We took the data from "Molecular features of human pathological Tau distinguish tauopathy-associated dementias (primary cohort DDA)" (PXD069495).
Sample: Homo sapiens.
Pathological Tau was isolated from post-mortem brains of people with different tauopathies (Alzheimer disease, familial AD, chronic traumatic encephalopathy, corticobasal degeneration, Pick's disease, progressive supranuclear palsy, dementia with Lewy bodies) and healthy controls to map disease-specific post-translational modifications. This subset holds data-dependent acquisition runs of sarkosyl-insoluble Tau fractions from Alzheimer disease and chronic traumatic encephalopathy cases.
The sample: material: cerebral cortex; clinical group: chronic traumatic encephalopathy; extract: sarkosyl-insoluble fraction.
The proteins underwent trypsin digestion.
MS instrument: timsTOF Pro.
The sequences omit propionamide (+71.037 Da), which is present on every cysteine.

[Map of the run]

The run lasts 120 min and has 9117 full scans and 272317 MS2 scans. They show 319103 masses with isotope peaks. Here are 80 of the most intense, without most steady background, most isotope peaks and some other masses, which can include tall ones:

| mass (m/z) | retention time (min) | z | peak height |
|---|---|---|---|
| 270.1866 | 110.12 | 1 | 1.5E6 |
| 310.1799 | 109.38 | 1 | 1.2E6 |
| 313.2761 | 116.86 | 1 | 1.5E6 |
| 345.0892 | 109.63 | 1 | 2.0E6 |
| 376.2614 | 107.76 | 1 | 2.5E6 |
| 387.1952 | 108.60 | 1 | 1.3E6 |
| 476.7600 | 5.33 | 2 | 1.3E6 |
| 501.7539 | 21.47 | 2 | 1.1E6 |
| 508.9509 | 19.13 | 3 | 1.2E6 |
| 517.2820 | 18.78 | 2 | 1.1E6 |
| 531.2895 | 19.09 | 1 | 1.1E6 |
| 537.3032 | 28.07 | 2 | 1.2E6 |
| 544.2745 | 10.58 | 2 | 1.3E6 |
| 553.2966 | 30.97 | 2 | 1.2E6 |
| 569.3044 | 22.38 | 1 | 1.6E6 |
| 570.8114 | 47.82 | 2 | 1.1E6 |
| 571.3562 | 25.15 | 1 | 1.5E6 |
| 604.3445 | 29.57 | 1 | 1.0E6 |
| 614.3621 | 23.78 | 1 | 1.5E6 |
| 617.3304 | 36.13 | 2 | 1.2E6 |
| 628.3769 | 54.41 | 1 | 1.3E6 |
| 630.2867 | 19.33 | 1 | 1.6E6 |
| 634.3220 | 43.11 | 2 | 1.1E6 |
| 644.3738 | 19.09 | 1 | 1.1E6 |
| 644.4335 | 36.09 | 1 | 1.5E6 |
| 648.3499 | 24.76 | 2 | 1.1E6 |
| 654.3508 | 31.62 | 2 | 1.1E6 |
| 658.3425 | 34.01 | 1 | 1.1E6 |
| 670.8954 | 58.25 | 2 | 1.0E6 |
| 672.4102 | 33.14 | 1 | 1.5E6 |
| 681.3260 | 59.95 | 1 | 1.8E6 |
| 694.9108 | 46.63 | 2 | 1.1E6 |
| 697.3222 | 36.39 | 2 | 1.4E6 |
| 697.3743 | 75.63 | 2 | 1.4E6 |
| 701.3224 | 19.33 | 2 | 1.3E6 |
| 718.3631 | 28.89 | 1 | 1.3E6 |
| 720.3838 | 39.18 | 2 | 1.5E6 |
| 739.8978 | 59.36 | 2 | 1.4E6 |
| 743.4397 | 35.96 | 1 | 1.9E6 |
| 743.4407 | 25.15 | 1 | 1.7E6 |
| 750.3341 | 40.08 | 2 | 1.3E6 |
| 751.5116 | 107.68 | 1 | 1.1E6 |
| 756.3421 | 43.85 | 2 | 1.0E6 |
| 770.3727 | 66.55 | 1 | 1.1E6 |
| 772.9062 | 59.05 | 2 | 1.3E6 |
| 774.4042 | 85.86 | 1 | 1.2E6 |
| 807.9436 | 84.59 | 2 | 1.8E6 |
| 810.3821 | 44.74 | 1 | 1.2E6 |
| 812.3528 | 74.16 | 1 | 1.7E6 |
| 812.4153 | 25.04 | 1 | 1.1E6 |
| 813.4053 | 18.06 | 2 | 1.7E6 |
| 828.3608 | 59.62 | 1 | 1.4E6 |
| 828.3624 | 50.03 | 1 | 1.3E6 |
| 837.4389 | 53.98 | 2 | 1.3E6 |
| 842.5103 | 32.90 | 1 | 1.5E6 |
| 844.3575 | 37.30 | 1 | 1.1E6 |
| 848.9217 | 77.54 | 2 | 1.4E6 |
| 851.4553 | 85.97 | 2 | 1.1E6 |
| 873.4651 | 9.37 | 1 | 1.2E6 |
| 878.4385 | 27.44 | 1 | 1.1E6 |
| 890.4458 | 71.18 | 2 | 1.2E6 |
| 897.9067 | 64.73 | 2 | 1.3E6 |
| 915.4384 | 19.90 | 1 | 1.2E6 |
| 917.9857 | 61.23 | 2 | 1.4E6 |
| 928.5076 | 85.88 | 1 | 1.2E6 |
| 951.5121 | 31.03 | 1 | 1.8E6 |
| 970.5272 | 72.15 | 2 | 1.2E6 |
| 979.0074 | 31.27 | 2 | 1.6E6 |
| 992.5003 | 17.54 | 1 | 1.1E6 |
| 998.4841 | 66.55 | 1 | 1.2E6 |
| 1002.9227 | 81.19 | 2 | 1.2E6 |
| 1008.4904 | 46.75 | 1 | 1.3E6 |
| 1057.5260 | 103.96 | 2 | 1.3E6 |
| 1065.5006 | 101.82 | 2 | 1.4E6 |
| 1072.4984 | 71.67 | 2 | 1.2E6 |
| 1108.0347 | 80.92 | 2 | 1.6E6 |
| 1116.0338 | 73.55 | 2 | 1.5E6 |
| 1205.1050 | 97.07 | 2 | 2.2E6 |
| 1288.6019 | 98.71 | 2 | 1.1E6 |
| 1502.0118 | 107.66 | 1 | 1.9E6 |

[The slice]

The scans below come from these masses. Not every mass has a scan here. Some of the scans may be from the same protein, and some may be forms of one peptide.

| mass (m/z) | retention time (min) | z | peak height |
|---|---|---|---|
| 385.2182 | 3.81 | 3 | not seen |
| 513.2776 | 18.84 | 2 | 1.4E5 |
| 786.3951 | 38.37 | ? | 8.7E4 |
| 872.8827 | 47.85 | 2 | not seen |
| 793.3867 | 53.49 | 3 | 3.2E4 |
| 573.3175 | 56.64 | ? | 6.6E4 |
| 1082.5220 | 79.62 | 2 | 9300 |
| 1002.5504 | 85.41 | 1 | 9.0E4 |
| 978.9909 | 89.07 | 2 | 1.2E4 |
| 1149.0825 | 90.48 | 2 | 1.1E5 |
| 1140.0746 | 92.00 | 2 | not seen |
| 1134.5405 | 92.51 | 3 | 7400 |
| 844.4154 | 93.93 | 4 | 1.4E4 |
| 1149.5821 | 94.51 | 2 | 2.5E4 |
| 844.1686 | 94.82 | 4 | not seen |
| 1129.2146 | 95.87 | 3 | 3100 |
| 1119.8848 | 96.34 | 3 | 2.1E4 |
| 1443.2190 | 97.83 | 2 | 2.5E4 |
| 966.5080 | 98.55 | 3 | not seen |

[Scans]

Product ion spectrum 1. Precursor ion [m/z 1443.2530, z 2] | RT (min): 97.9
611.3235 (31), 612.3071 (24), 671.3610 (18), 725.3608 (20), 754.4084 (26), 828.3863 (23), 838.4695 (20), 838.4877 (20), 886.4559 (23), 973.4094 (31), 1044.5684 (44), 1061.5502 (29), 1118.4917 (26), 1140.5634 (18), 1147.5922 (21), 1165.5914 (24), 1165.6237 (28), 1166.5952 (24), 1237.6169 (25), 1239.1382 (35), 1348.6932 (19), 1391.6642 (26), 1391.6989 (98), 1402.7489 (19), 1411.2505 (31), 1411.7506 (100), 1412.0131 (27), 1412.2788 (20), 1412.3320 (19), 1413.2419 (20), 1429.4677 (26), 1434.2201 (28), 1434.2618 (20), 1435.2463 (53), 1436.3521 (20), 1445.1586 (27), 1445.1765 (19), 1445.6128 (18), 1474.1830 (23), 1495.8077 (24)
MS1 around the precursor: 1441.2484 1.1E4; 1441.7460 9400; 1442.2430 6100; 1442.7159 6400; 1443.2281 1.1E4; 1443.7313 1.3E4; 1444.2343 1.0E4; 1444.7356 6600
Call: AALVGGTTM(+15.99)IIDHVVPEPGSSLLTSFEK (60%)
Source protein: Dihydropyrimidinase-related protein 1 (CRMP1, Q14194), if the peptide is right
What each peak is: 1165.5914 (y11+), 1391.6989 (y13+), 1237.6169 (y23++), 671.3610 (b8+), 1044.5684 (b11+), 1147.5922 (y11-H2O+), 754.4084 (b9-CH4SO+), 1411.2505 (prec-CH4SO++), 1434.2201 (prec-H2O++), 1166.5952 (y11+ M+1), 1411.7506 (prec-CH4SO++ M+1)

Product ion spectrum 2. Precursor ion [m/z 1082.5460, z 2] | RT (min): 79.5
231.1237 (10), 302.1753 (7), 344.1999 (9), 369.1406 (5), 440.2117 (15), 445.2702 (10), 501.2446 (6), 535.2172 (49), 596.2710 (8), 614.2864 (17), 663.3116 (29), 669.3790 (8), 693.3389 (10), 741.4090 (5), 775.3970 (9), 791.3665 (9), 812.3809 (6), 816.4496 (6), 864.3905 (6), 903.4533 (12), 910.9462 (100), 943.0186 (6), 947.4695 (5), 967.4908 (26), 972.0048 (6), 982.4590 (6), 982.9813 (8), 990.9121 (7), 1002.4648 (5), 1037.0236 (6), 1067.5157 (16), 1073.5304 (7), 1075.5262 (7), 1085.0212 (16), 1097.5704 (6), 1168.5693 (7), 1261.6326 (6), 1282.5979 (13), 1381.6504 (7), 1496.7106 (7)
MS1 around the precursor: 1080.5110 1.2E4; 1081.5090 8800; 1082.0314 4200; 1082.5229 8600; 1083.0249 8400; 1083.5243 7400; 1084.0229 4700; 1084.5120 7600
Call: MVIPGGIDVNTYLQKPSQGM(+15.99) (75%); alternatively MVIPGGIDVNTYLQKP(+15.99)SQGM (15%)
Same sequence; the site is what is uncertain.
Source protein: Dihydropyrimidinase-related protein 1 (CRMP1, Q14194)
What each peak is, assuming the first: 535.2172 (y5+), 663.3116 (y6+), 791.3665 (y7+), 1067.5157 (y9+), 1168.5693 (y10+), 1282.5979 (y11+), 1496.7106 (y13+), 910.9462 (y17++), 967.4908 (y18++), 344.1999 (b3+), 1097.5704 (b11+), 1073.5304 (prec-H2O++), 440.2117 (internal PGGID)

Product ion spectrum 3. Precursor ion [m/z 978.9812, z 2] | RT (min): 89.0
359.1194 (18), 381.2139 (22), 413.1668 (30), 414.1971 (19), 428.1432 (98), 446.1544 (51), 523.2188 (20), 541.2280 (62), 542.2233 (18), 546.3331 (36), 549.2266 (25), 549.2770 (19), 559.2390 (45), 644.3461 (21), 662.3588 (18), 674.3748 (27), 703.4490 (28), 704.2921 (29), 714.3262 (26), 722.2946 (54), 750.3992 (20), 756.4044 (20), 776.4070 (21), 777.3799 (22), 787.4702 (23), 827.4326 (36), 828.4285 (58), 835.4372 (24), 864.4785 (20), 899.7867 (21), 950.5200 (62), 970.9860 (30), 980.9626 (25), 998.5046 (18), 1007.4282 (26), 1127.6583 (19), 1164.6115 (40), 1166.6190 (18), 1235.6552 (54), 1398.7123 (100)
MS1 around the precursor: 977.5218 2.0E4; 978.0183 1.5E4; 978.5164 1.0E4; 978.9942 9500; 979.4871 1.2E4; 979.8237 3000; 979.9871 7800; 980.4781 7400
Call: DDQSLYADVYLEDGLIK (99%)
Source protein: Dihydropyrimidinase-related protein 1 (CRMP1, Q14194)
What each peak is: 674.3748 (y6+), 787.4702 (y7+), 950.5200 (y8+), 1164.6115 (y10+), 1235.6552 (y11+), 1398.7123 (y12+), 756.4044 (y13++), 359.1194 (b3+), 446.1544 (b4+), 559.2390 (b5+), 722.2946 (b6+), 1007.4282 (b9+), 428.1432 (b4-H2O+), 541.2280 (b5-H2O+), 704.2921 (b6-H2O+)

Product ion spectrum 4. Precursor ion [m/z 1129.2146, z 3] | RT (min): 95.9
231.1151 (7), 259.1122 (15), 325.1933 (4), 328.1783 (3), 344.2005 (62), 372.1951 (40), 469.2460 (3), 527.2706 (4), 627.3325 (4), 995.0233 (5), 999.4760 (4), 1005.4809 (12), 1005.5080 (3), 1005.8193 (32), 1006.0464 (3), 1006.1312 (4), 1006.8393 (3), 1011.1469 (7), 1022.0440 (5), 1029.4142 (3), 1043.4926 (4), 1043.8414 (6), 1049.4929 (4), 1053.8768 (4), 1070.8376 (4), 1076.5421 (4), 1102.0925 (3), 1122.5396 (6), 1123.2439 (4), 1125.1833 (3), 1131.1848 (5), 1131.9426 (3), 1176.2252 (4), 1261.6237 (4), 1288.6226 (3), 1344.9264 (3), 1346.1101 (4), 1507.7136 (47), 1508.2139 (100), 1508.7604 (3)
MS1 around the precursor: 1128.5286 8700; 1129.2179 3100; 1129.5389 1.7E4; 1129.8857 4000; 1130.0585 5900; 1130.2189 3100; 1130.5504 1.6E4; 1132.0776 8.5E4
Call: (+27.99)-MVIPGGIDVNTYLQKPSQGMTAADDFFQGTR (35%)
Source protein: Dihydropyrimidinase-related protein 1 (CRMP1, Q14194), if the peptide is right
What each peak is: 1049.4929 (y19++), 1507.7136 (y28++), 1005.4809 (y28+++), 259.1122 (b2+), 372.1951 (b3+), 469.2460 (b4+), 1288.6226 (b12+), 1005.5080 (b19-NH3++), 231.1151 (a2+), 344.2005 (a3+), 1005.8193 (y28+++ M+1), 1508.2139 (y28++ M+1)

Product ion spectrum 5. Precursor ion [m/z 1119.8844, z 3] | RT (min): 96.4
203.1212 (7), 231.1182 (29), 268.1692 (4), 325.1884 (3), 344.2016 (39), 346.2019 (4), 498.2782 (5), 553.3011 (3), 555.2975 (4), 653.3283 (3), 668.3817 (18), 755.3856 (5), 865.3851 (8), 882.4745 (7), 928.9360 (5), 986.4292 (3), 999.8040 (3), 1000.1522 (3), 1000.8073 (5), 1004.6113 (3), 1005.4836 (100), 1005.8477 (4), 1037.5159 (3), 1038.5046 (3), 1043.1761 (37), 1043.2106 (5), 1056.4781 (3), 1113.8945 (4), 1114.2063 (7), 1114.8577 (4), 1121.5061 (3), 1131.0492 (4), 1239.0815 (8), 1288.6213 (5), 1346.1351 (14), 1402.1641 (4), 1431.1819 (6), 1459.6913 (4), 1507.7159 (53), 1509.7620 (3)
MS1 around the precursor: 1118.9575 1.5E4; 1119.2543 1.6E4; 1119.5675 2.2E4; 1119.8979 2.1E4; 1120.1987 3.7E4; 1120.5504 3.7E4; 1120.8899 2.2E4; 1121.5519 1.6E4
Call: MVIPGGIDVNTYLQKPSQGMTAADDFFQGTR (90%)
Source protein: Dihydropyrimidinase-related protein 1 (CRMP1, Q14194)
What each peak is: 755.3856 (y6+), 1056.4781 (y9+), 928.9360 (y17++), 1131.0492 (y20++), 1402.1641 (y25++), 1507.7159 (y28++), 1005.4836 (y28+++), 1043.1761 (y29+++), 231.1182 (b2+), 344.2016 (b3+), 498.2782 (b5+), 555.2975 (b6+), 668.3817 (b7+), 882.4745 (b9+), 203.1212 (a2+), 1113.8945 (prec-H2O+++), 1114.2063 (prec-NH3+++), 325.1884 (internal IPGG)

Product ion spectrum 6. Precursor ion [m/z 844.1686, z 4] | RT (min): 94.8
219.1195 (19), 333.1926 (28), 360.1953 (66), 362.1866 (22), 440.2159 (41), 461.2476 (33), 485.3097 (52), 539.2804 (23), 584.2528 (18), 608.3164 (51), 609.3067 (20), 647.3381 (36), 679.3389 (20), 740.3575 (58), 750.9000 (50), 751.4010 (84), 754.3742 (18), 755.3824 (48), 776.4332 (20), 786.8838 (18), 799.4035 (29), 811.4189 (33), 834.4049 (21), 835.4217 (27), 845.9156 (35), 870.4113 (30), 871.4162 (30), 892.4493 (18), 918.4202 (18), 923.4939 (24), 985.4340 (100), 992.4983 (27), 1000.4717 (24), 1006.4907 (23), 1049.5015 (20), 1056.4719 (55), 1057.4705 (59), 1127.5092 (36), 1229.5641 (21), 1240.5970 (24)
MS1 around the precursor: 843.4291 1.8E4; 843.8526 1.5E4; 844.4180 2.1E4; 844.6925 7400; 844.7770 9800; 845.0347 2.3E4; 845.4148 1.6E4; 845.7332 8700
Call: M(+15.99)VIPGGIDVNTYLQKPSQGMTAADDFFQGTR (90%)
Source protein: Dihydropyrimidinase-related protein 1 (CRMP1, Q14194)
What each peak is: 333.1926 (y3+), 461.2476 (y4+), 608.3164 (y5+), 755.3824 (y6+), 870.4113 (y7+), 985.4340 (y8+), 1056.4719 (y9+), 1127.5092 (y10+), 1049.5015 (y19++), 360.1953 (b3+), 799.4035 (b8+), 1229.5641 (y22-H2O++), 219.1195 (a2+), 440.2159 (internal PGGID), 539.2804 (internal PGGIDV), 871.4162 (y7+ M+1), 1057.4705 (y9+ M+1)

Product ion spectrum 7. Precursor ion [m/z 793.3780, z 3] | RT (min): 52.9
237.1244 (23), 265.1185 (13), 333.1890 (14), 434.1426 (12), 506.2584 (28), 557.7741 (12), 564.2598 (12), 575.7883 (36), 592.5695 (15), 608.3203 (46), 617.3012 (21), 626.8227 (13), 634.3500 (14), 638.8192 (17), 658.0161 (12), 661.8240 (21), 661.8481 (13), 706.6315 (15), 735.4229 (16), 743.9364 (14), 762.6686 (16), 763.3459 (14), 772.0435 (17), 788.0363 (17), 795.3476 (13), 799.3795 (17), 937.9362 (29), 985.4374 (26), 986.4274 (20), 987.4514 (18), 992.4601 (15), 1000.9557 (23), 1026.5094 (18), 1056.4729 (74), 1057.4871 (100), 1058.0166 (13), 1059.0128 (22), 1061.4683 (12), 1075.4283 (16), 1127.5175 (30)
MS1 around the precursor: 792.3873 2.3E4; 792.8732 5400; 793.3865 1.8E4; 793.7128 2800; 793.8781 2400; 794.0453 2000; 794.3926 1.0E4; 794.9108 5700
Against scan 6, this peptide measures about 995.53 Da lighter. The peaks in common include that scan's y3+, y5+, y8+, y9+ and y10+.
Call: TYLQKPSQGM(+15.99)TAADDFFQGTR (95%); alternatively TYLQKP(+15.99)SQGMTAADDFFQGTR (5%)
Same sequence; the site is what is uncertain.
Source protein: Dihydropyrimidinase-related protein 1 (CRMP1, Q14194)
What each peak is, assuming the first: 333.1890 (y3+), 608.3203 (y5+), 985.4374 (y8+), 1056.4729 (y9+), 1127.5175 (y10+), 564.2598 (y10++), 1000.9557 (y18++), 1057.4871 (y19++), 265.1185 (b2+), 506.2584 (b4+), 634.3500 (b5+), 575.7883 (b10++), 661.8240 (b12++), 992.4601 (y18-NH3++), 617.3012 (b11-H2O++), 237.1244 (a2+), 772.0435 (prec-CH4SO+++)

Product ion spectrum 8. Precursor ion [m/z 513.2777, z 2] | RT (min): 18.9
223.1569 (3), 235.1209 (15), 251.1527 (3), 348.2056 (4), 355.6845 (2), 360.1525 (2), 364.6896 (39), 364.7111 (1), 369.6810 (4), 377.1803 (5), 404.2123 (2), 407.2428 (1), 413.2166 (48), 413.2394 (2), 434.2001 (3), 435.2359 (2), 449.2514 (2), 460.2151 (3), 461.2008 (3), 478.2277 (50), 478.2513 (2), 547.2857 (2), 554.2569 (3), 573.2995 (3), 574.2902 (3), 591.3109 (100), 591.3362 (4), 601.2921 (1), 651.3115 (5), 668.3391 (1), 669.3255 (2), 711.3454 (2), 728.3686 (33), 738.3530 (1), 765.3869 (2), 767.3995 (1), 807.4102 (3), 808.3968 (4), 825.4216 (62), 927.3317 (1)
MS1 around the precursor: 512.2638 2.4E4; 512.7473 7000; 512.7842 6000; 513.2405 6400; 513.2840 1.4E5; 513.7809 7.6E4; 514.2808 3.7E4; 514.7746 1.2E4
Call: SIPHITSDR (99%)
Source protein: Dihydropyrimidinase-related protein 1 (CRMP1, Q14194)
What each peak is: 377.1803 (y3+), 478.2277 (y4+), 591.3109 (y5+), 728.3686 (y6+), 364.6896 (y6++), 825.4216 (y7+), 413.2166 (y7++), 435.2359 (b4+), 360.1525 (y3-NH3+), 460.2151 (y4-H2O+), 461.2008 (y4-NH3+), 573.2995 (y5-H2O+), 574.2902 (y5-NH3+), 711.3454 (y6-NH3+), 355.6845 (y6-H2O++), 807.4102 (y7-H2O+), 808.3968 (y7-NH3+), 404.2123 (y7-H2O++), 407.2428 (a4+), 223.1569 (internal HI-CO), 235.1209 (internal PH), 251.1527 (internal HI), 348.2056 (internal IPH), 449.2514 (internal PHIT), 651.3115 (internal PHITSD)

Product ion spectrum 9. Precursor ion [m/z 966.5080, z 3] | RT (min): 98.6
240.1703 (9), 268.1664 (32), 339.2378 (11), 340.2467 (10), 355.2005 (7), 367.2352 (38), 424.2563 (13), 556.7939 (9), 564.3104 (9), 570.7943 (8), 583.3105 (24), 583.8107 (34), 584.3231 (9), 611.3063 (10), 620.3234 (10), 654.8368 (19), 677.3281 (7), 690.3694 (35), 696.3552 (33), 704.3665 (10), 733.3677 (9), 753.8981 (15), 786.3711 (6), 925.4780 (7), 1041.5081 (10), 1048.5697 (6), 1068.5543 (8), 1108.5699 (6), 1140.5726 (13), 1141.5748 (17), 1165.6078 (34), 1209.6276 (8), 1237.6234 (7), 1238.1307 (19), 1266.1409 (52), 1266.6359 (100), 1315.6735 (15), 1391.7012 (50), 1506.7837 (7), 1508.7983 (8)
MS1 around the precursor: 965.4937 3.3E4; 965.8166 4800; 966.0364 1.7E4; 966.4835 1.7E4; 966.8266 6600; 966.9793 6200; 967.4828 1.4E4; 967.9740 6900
Call: no peptide assigned

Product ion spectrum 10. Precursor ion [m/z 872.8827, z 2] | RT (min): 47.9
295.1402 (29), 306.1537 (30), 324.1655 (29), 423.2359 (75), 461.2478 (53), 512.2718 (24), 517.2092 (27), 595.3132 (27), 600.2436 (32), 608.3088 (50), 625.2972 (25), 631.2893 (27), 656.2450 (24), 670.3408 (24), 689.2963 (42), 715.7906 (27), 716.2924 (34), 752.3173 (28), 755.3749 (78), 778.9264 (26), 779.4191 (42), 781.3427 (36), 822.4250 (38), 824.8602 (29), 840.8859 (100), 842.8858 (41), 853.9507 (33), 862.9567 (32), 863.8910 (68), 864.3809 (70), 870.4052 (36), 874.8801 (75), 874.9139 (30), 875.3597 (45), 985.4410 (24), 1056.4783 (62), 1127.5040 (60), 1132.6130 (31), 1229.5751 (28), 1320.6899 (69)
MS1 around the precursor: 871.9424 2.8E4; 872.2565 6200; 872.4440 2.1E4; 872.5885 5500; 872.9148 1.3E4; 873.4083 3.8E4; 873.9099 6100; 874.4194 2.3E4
Relative to scan 7, the neutral mass is about 633.36 Da lighter. The peaks in common include scan 7's y5+, y8+, y9+ and y10+.
Call: PSQGM(+15.99)TAADDFFQGTR (98%)
Source protein: Dihydropyrimidinase-related protein 1 (CRMP1, Q14194)
What each peak is: 461.2478 (y4+), 608.3088 (y5+), 755.3749 (y6+), 870.4052 (y7+), 985.4410 (y8+), 1056.4783 (y9+), 1127.5040 (y10+), 517.2092 (b5+), 689.2963 (b7+), 875.3597 (b9+), 295.1402 (b3-H2O+), 600.2436 (b6-H2O+), 625.2972 (b7-CH4SO+), 840.8859 (prec-CH4SO++), 863.8910 (prec-H2O++), 864.3809 (prec-NH3++)

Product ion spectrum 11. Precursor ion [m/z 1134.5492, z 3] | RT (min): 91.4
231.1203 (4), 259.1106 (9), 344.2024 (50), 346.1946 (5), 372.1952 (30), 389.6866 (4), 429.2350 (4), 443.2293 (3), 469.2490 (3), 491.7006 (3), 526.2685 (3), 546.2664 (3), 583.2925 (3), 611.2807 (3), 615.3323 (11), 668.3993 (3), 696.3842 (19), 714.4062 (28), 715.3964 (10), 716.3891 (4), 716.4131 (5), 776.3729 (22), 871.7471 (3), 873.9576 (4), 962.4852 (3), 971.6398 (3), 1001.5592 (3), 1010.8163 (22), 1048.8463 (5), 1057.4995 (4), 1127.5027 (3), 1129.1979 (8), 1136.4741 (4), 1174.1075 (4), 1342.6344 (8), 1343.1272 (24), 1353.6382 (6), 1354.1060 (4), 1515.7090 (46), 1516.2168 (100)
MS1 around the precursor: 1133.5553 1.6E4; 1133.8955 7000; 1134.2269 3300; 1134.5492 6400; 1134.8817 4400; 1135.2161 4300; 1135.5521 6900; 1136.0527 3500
Call: (+27.99)-MVIPGGIDVNTYLQKPSQGM(+15.99)TAADDFFQGTR (35%)
Source protein: Dihydropyrimidinase-related protein 1 (CRMP1, Q14194), if the peptide is right
What each peak is: 1127.5027 (y10+), 1057.4995 (y19++), 1353.6382 (y24++), 1515.7090 (y28++), 1010.8163 (y28+++), 259.1106 (b2+), 372.1952 (b3+), 469.2490 (b4+), 526.2685 (b5+), 583.2925 (b6+), 696.3842 (b7+), 443.2293 (y4-H2O+), 231.1203 (a2+), 344.2024 (a3+), 1516.2168 (y28++ M+1)

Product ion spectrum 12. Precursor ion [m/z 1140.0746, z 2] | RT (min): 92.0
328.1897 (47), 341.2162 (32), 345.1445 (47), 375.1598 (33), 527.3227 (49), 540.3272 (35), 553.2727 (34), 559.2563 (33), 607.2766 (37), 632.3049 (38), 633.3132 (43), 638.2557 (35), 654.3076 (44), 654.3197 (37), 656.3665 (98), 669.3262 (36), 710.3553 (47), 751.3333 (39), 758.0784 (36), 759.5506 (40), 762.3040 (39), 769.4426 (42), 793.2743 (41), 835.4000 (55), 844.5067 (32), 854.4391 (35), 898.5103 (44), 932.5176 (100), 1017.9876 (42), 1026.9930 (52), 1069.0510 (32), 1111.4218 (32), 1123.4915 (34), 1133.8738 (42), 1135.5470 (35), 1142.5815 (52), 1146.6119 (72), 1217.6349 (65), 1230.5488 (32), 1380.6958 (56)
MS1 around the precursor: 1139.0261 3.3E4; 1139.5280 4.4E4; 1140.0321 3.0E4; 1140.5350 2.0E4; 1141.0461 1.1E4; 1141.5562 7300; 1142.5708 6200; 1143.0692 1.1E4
Call: IINDDQSLYADVYLED(-18.01)GLIK (35%)
Source protein: Dihydropyrimidinase-related protein 1 (CRMP1, Q14194), if the peptide is right
What each peak is: 527.3227 (y5+), 656.3665 (y6+), 769.4426 (y7+), 932.5176 (y8+), 1146.6119 (y10+), 1217.6349 (y11+), 1380.6958 (y12+), 1026.9930 (y18++), 341.2162 (b3+), 1017.9876 (y18-H2O++), 553.2727 (b5-H2O+), 1230.5488 (b11-H2O+)

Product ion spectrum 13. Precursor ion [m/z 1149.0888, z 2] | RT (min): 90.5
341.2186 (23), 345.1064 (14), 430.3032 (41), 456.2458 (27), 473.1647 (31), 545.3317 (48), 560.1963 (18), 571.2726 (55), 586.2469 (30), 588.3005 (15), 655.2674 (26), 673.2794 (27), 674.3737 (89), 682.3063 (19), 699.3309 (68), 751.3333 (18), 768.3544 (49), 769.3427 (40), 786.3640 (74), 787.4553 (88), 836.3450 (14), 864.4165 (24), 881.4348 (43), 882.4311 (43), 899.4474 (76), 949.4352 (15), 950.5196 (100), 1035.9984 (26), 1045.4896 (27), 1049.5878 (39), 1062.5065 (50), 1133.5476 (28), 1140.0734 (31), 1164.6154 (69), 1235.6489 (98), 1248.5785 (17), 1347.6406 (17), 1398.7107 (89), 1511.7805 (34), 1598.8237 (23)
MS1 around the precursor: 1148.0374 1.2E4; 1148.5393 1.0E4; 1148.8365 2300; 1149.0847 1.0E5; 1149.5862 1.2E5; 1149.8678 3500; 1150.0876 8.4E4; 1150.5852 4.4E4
Relative to scan 3, this peptide measures about 340.22 Da heavier. Recurring here: that scan's y6+, y7+, y8+, y10+, y11+ and y12+. Moved by the same mass: scan 3's b3+ to 699.3309 (b6+ here), b4+ to 786.3640 (b7+ here), b5+ to 899.4474 (b8+ here), b6+ to 1062.5065 (b9+ here), b9+ to 1347.6406 (b12+ here).
Call: IINDDQSLYADVYLEDGLIK (99%)
Source protein: Dihydropyrimidinase-related protein 1 (CRMP1, Q14194)
What each peak is: 430.3032 (y4+), 545.3317 (y5+), 674.3737 (y6+), 787.4553 (y7+), 950.5196 (y8+), 1049.5878 (y9+), 1164.6154 (y10+), 1235.6489 (y11+), 1398.7107 (y12+), 1598.8237 (y14+), 1035.9984 (y18++), 341.2186 (b3+), 456.2458 (b4+), 571.2726 (b5+), 699.3309 (b6+), 786.3640 (b7+), 899.4474 (b8+), 1062.5065 (b9+), 1133.5476 (b10+), 1248.5785 (b11+), 1347.6406 (b12+), 682.3063 (b6-NH3+), 768.3544 (b7-H2O+), 769.3427 (b7-NH3+), 881.4348 (b8-H2O+), 1045.4896 (b9-NH3+), 1140.0734 (prec-H2O++), 345.1064 (internal NDD), 473.1647 (internal NDDQ), 882.4311 (b8-H2O+ M+1)

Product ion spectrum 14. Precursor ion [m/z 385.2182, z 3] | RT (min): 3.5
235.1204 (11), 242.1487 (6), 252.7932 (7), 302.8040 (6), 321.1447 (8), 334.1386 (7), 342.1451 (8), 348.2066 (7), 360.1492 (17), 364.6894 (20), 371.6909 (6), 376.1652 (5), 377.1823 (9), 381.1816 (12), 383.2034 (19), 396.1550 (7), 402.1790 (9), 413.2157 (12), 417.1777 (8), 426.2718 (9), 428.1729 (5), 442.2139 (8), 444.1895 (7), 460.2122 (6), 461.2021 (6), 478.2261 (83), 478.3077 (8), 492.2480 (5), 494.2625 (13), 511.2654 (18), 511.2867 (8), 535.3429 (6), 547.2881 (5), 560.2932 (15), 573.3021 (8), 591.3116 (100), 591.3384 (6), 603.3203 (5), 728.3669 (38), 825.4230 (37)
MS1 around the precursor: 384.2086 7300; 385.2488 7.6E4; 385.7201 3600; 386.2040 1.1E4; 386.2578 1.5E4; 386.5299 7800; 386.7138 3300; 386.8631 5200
Against scan 8, the neutral mass is about 128.09 Da heavier. The peaks in common include scan 8's y3+, y4+, y5+, y6+, y6++, y7+ and y7++.
Call: KSIPHITSDR (99%)
Source protein: Dihydropyrimidinase-related protein 1 (CRMP1, Q14194)
What each peak is: 377.1823 (y3+), 478.2261 (y4+), 591.3116 (y5+), 728.3669 (y6+), 364.6894 (y6++), 825.4230 (y7+), 413.2157 (y7++), 426.2718 (b4+), 360.1492 (y3-NH3+), 460.2122 (y4-H2O+), 461.2021 (y4-NH3+), 573.3021 (y5-H2O+), 235.1204 (internal PH), 348.2066 (internal IPH)

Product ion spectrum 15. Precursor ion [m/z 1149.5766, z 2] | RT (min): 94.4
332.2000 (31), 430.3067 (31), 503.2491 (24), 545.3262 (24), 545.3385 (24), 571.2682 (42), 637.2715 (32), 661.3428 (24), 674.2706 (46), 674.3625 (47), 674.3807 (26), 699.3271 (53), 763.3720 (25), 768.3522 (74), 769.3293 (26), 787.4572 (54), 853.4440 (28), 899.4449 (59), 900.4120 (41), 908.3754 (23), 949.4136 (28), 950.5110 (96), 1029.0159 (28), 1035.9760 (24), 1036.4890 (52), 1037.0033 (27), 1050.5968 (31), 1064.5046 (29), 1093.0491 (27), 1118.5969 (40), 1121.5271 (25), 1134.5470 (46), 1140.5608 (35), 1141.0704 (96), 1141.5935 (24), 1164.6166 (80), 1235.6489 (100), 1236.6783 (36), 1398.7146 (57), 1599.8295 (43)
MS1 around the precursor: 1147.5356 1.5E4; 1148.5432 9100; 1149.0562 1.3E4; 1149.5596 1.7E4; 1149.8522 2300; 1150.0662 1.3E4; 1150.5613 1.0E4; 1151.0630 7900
Call: IINDDQSLYADVYLEDGLIK isolated at M+1 (70%)
Source protein: Dihydropyrimidinase-related protein 1 (CRMP1, Q14194), if the peptide is right
What each peak is: 430.3067 (y4+), 545.3262 (y5+), 674.3807 (y6+), 787.4572 (y7+), 950.5110 (y8+), 1164.6166 (y10+), 1235.6489 (y11+), 1398.7146 (y12+), 571.2682 (b5+), 699.3271 (b6+), 899.4449 (b8+), 768.3522 (b7-H2O+), 769.3293 (b7-NH3+), 1140.5608 (prec-NH3++), 1141.0704 (prec-NH3++ M+1)

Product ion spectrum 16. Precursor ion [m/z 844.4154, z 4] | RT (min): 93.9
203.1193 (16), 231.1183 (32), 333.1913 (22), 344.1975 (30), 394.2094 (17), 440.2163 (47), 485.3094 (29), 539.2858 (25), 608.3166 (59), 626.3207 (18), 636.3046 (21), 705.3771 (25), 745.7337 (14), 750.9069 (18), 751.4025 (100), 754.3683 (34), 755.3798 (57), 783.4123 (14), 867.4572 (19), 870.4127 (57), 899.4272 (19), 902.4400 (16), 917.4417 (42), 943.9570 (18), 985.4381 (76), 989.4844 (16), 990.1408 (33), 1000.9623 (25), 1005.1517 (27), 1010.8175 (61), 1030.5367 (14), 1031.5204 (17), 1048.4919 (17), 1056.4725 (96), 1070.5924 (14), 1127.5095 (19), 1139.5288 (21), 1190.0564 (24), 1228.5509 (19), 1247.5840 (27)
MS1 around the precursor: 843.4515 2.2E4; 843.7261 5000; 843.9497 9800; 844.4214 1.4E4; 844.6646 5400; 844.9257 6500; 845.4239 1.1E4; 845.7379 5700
Call: MVIPGGIDVNTYLQKPSQGM(+15.99)TAADDFFQGTR isolated at M+1 (70%); alternatively MVIPGGIDVNTYLQ(+0.98)KPSQGM(+15.99)TAADDFFQGTR (5%); alternatively MVIPGGIDVNTYLQKPSQ(+0.98)GM(+15.99)TAADDFFQGTR (5%)
Source protein: Dihydropyrimidinase-related protein 1 (CRMP1, Q14194), if the peptide is right
What each peak is, assuming the first: 333.1913 (y3+), 608.3166 (y5+), 755.3798 (y6+), 870.4127 (y7+), 985.4381 (y8+), 1056.4725 (y9+), 1127.5095 (y10+), 1228.5509 (y11+), 1000.9623 (y18++), 1010.8175 (y28+++), 1048.4919 (y29+++), 231.1183 (b2+), 344.1975 (b3+), 783.4123 (b8+), 203.1193 (a2+), 440.2163 (internal PGGID), 539.2858 (internal PGGIDV)

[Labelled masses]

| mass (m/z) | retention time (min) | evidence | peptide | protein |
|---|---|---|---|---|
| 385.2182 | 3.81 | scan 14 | KSIPHITSDR | CRMP1 |
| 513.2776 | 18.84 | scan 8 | SIPHITSDR | CRMP1 |
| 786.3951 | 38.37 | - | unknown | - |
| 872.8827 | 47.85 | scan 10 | PSQGM(+15.99)TAADDFFQGTR | CRMP1 |
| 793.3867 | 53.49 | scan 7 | TYLQKPSQGM(+15.99)TAADDFFQGTR (site uncertain) | CRMP1 |
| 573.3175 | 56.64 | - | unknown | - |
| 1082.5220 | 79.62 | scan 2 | MVIPGGIDVNTYLQKPSQGM(+15.99) (site uncertain) | CRMP1 |
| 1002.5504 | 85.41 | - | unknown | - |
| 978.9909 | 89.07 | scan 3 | DDQSLYADVYLEDGLIK | CRMP1 |
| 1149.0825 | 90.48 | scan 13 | IINDDQSLYADVYLEDGLIK | CRMP1 |
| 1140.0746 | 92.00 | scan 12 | IINDDQSLYADVYLED(-18.01)GLIK (only a guess) | CRMP1, if the peptide is right |
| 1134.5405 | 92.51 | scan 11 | (+27.99)-MVIPGGIDVNTYLQKPSQGM(+15.99)TAADDFFQGTR (only a guess) | CRMP1, if the peptide is right |
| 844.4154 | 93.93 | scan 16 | MVIPGGIDVNTYLQKPSQGM(+15.99)TAADDFFQGTR isolated at M+1 (uncertain) | CRMP1, if the peptide is right |
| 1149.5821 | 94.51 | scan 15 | IINDDQSLYADVYLEDGLIK isolated at M+1 (uncertain) | CRMP1, if the peptide is right |
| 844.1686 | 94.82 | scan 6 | M(+15.99)VIPGGIDVNTYLQKPSQGMTAADDFFQGTR | CRMP1 |
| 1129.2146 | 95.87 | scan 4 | (+27.99)-MVIPGGIDVNTYLQKPSQGMTAADDFFQGTR (only a guess) | CRMP1, if the peptide is right |
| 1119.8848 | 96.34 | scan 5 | MVIPGGIDVNTYLQKPSQGMTAADDFFQGTR | CRMP1 |
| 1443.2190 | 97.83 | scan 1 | AALVGGTTM(+15.99)IIDHVVPEPGSSLLTSFEK (uncertain) | CRMP1, if the peptide is right |
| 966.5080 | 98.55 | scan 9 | unknown | - |

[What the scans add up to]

- Scans 2, 3, 5, 6, 7, 8, 10, 13 and 14: 8 peptides of Dihydropyrimidinase-related protein 1 (CRMP1, Q14194). These scans cover residues 7-16, 24-43 and 64-94 of its 572 residues. Scans 1, 4, 11, 12, 15 and 16 may belong here too.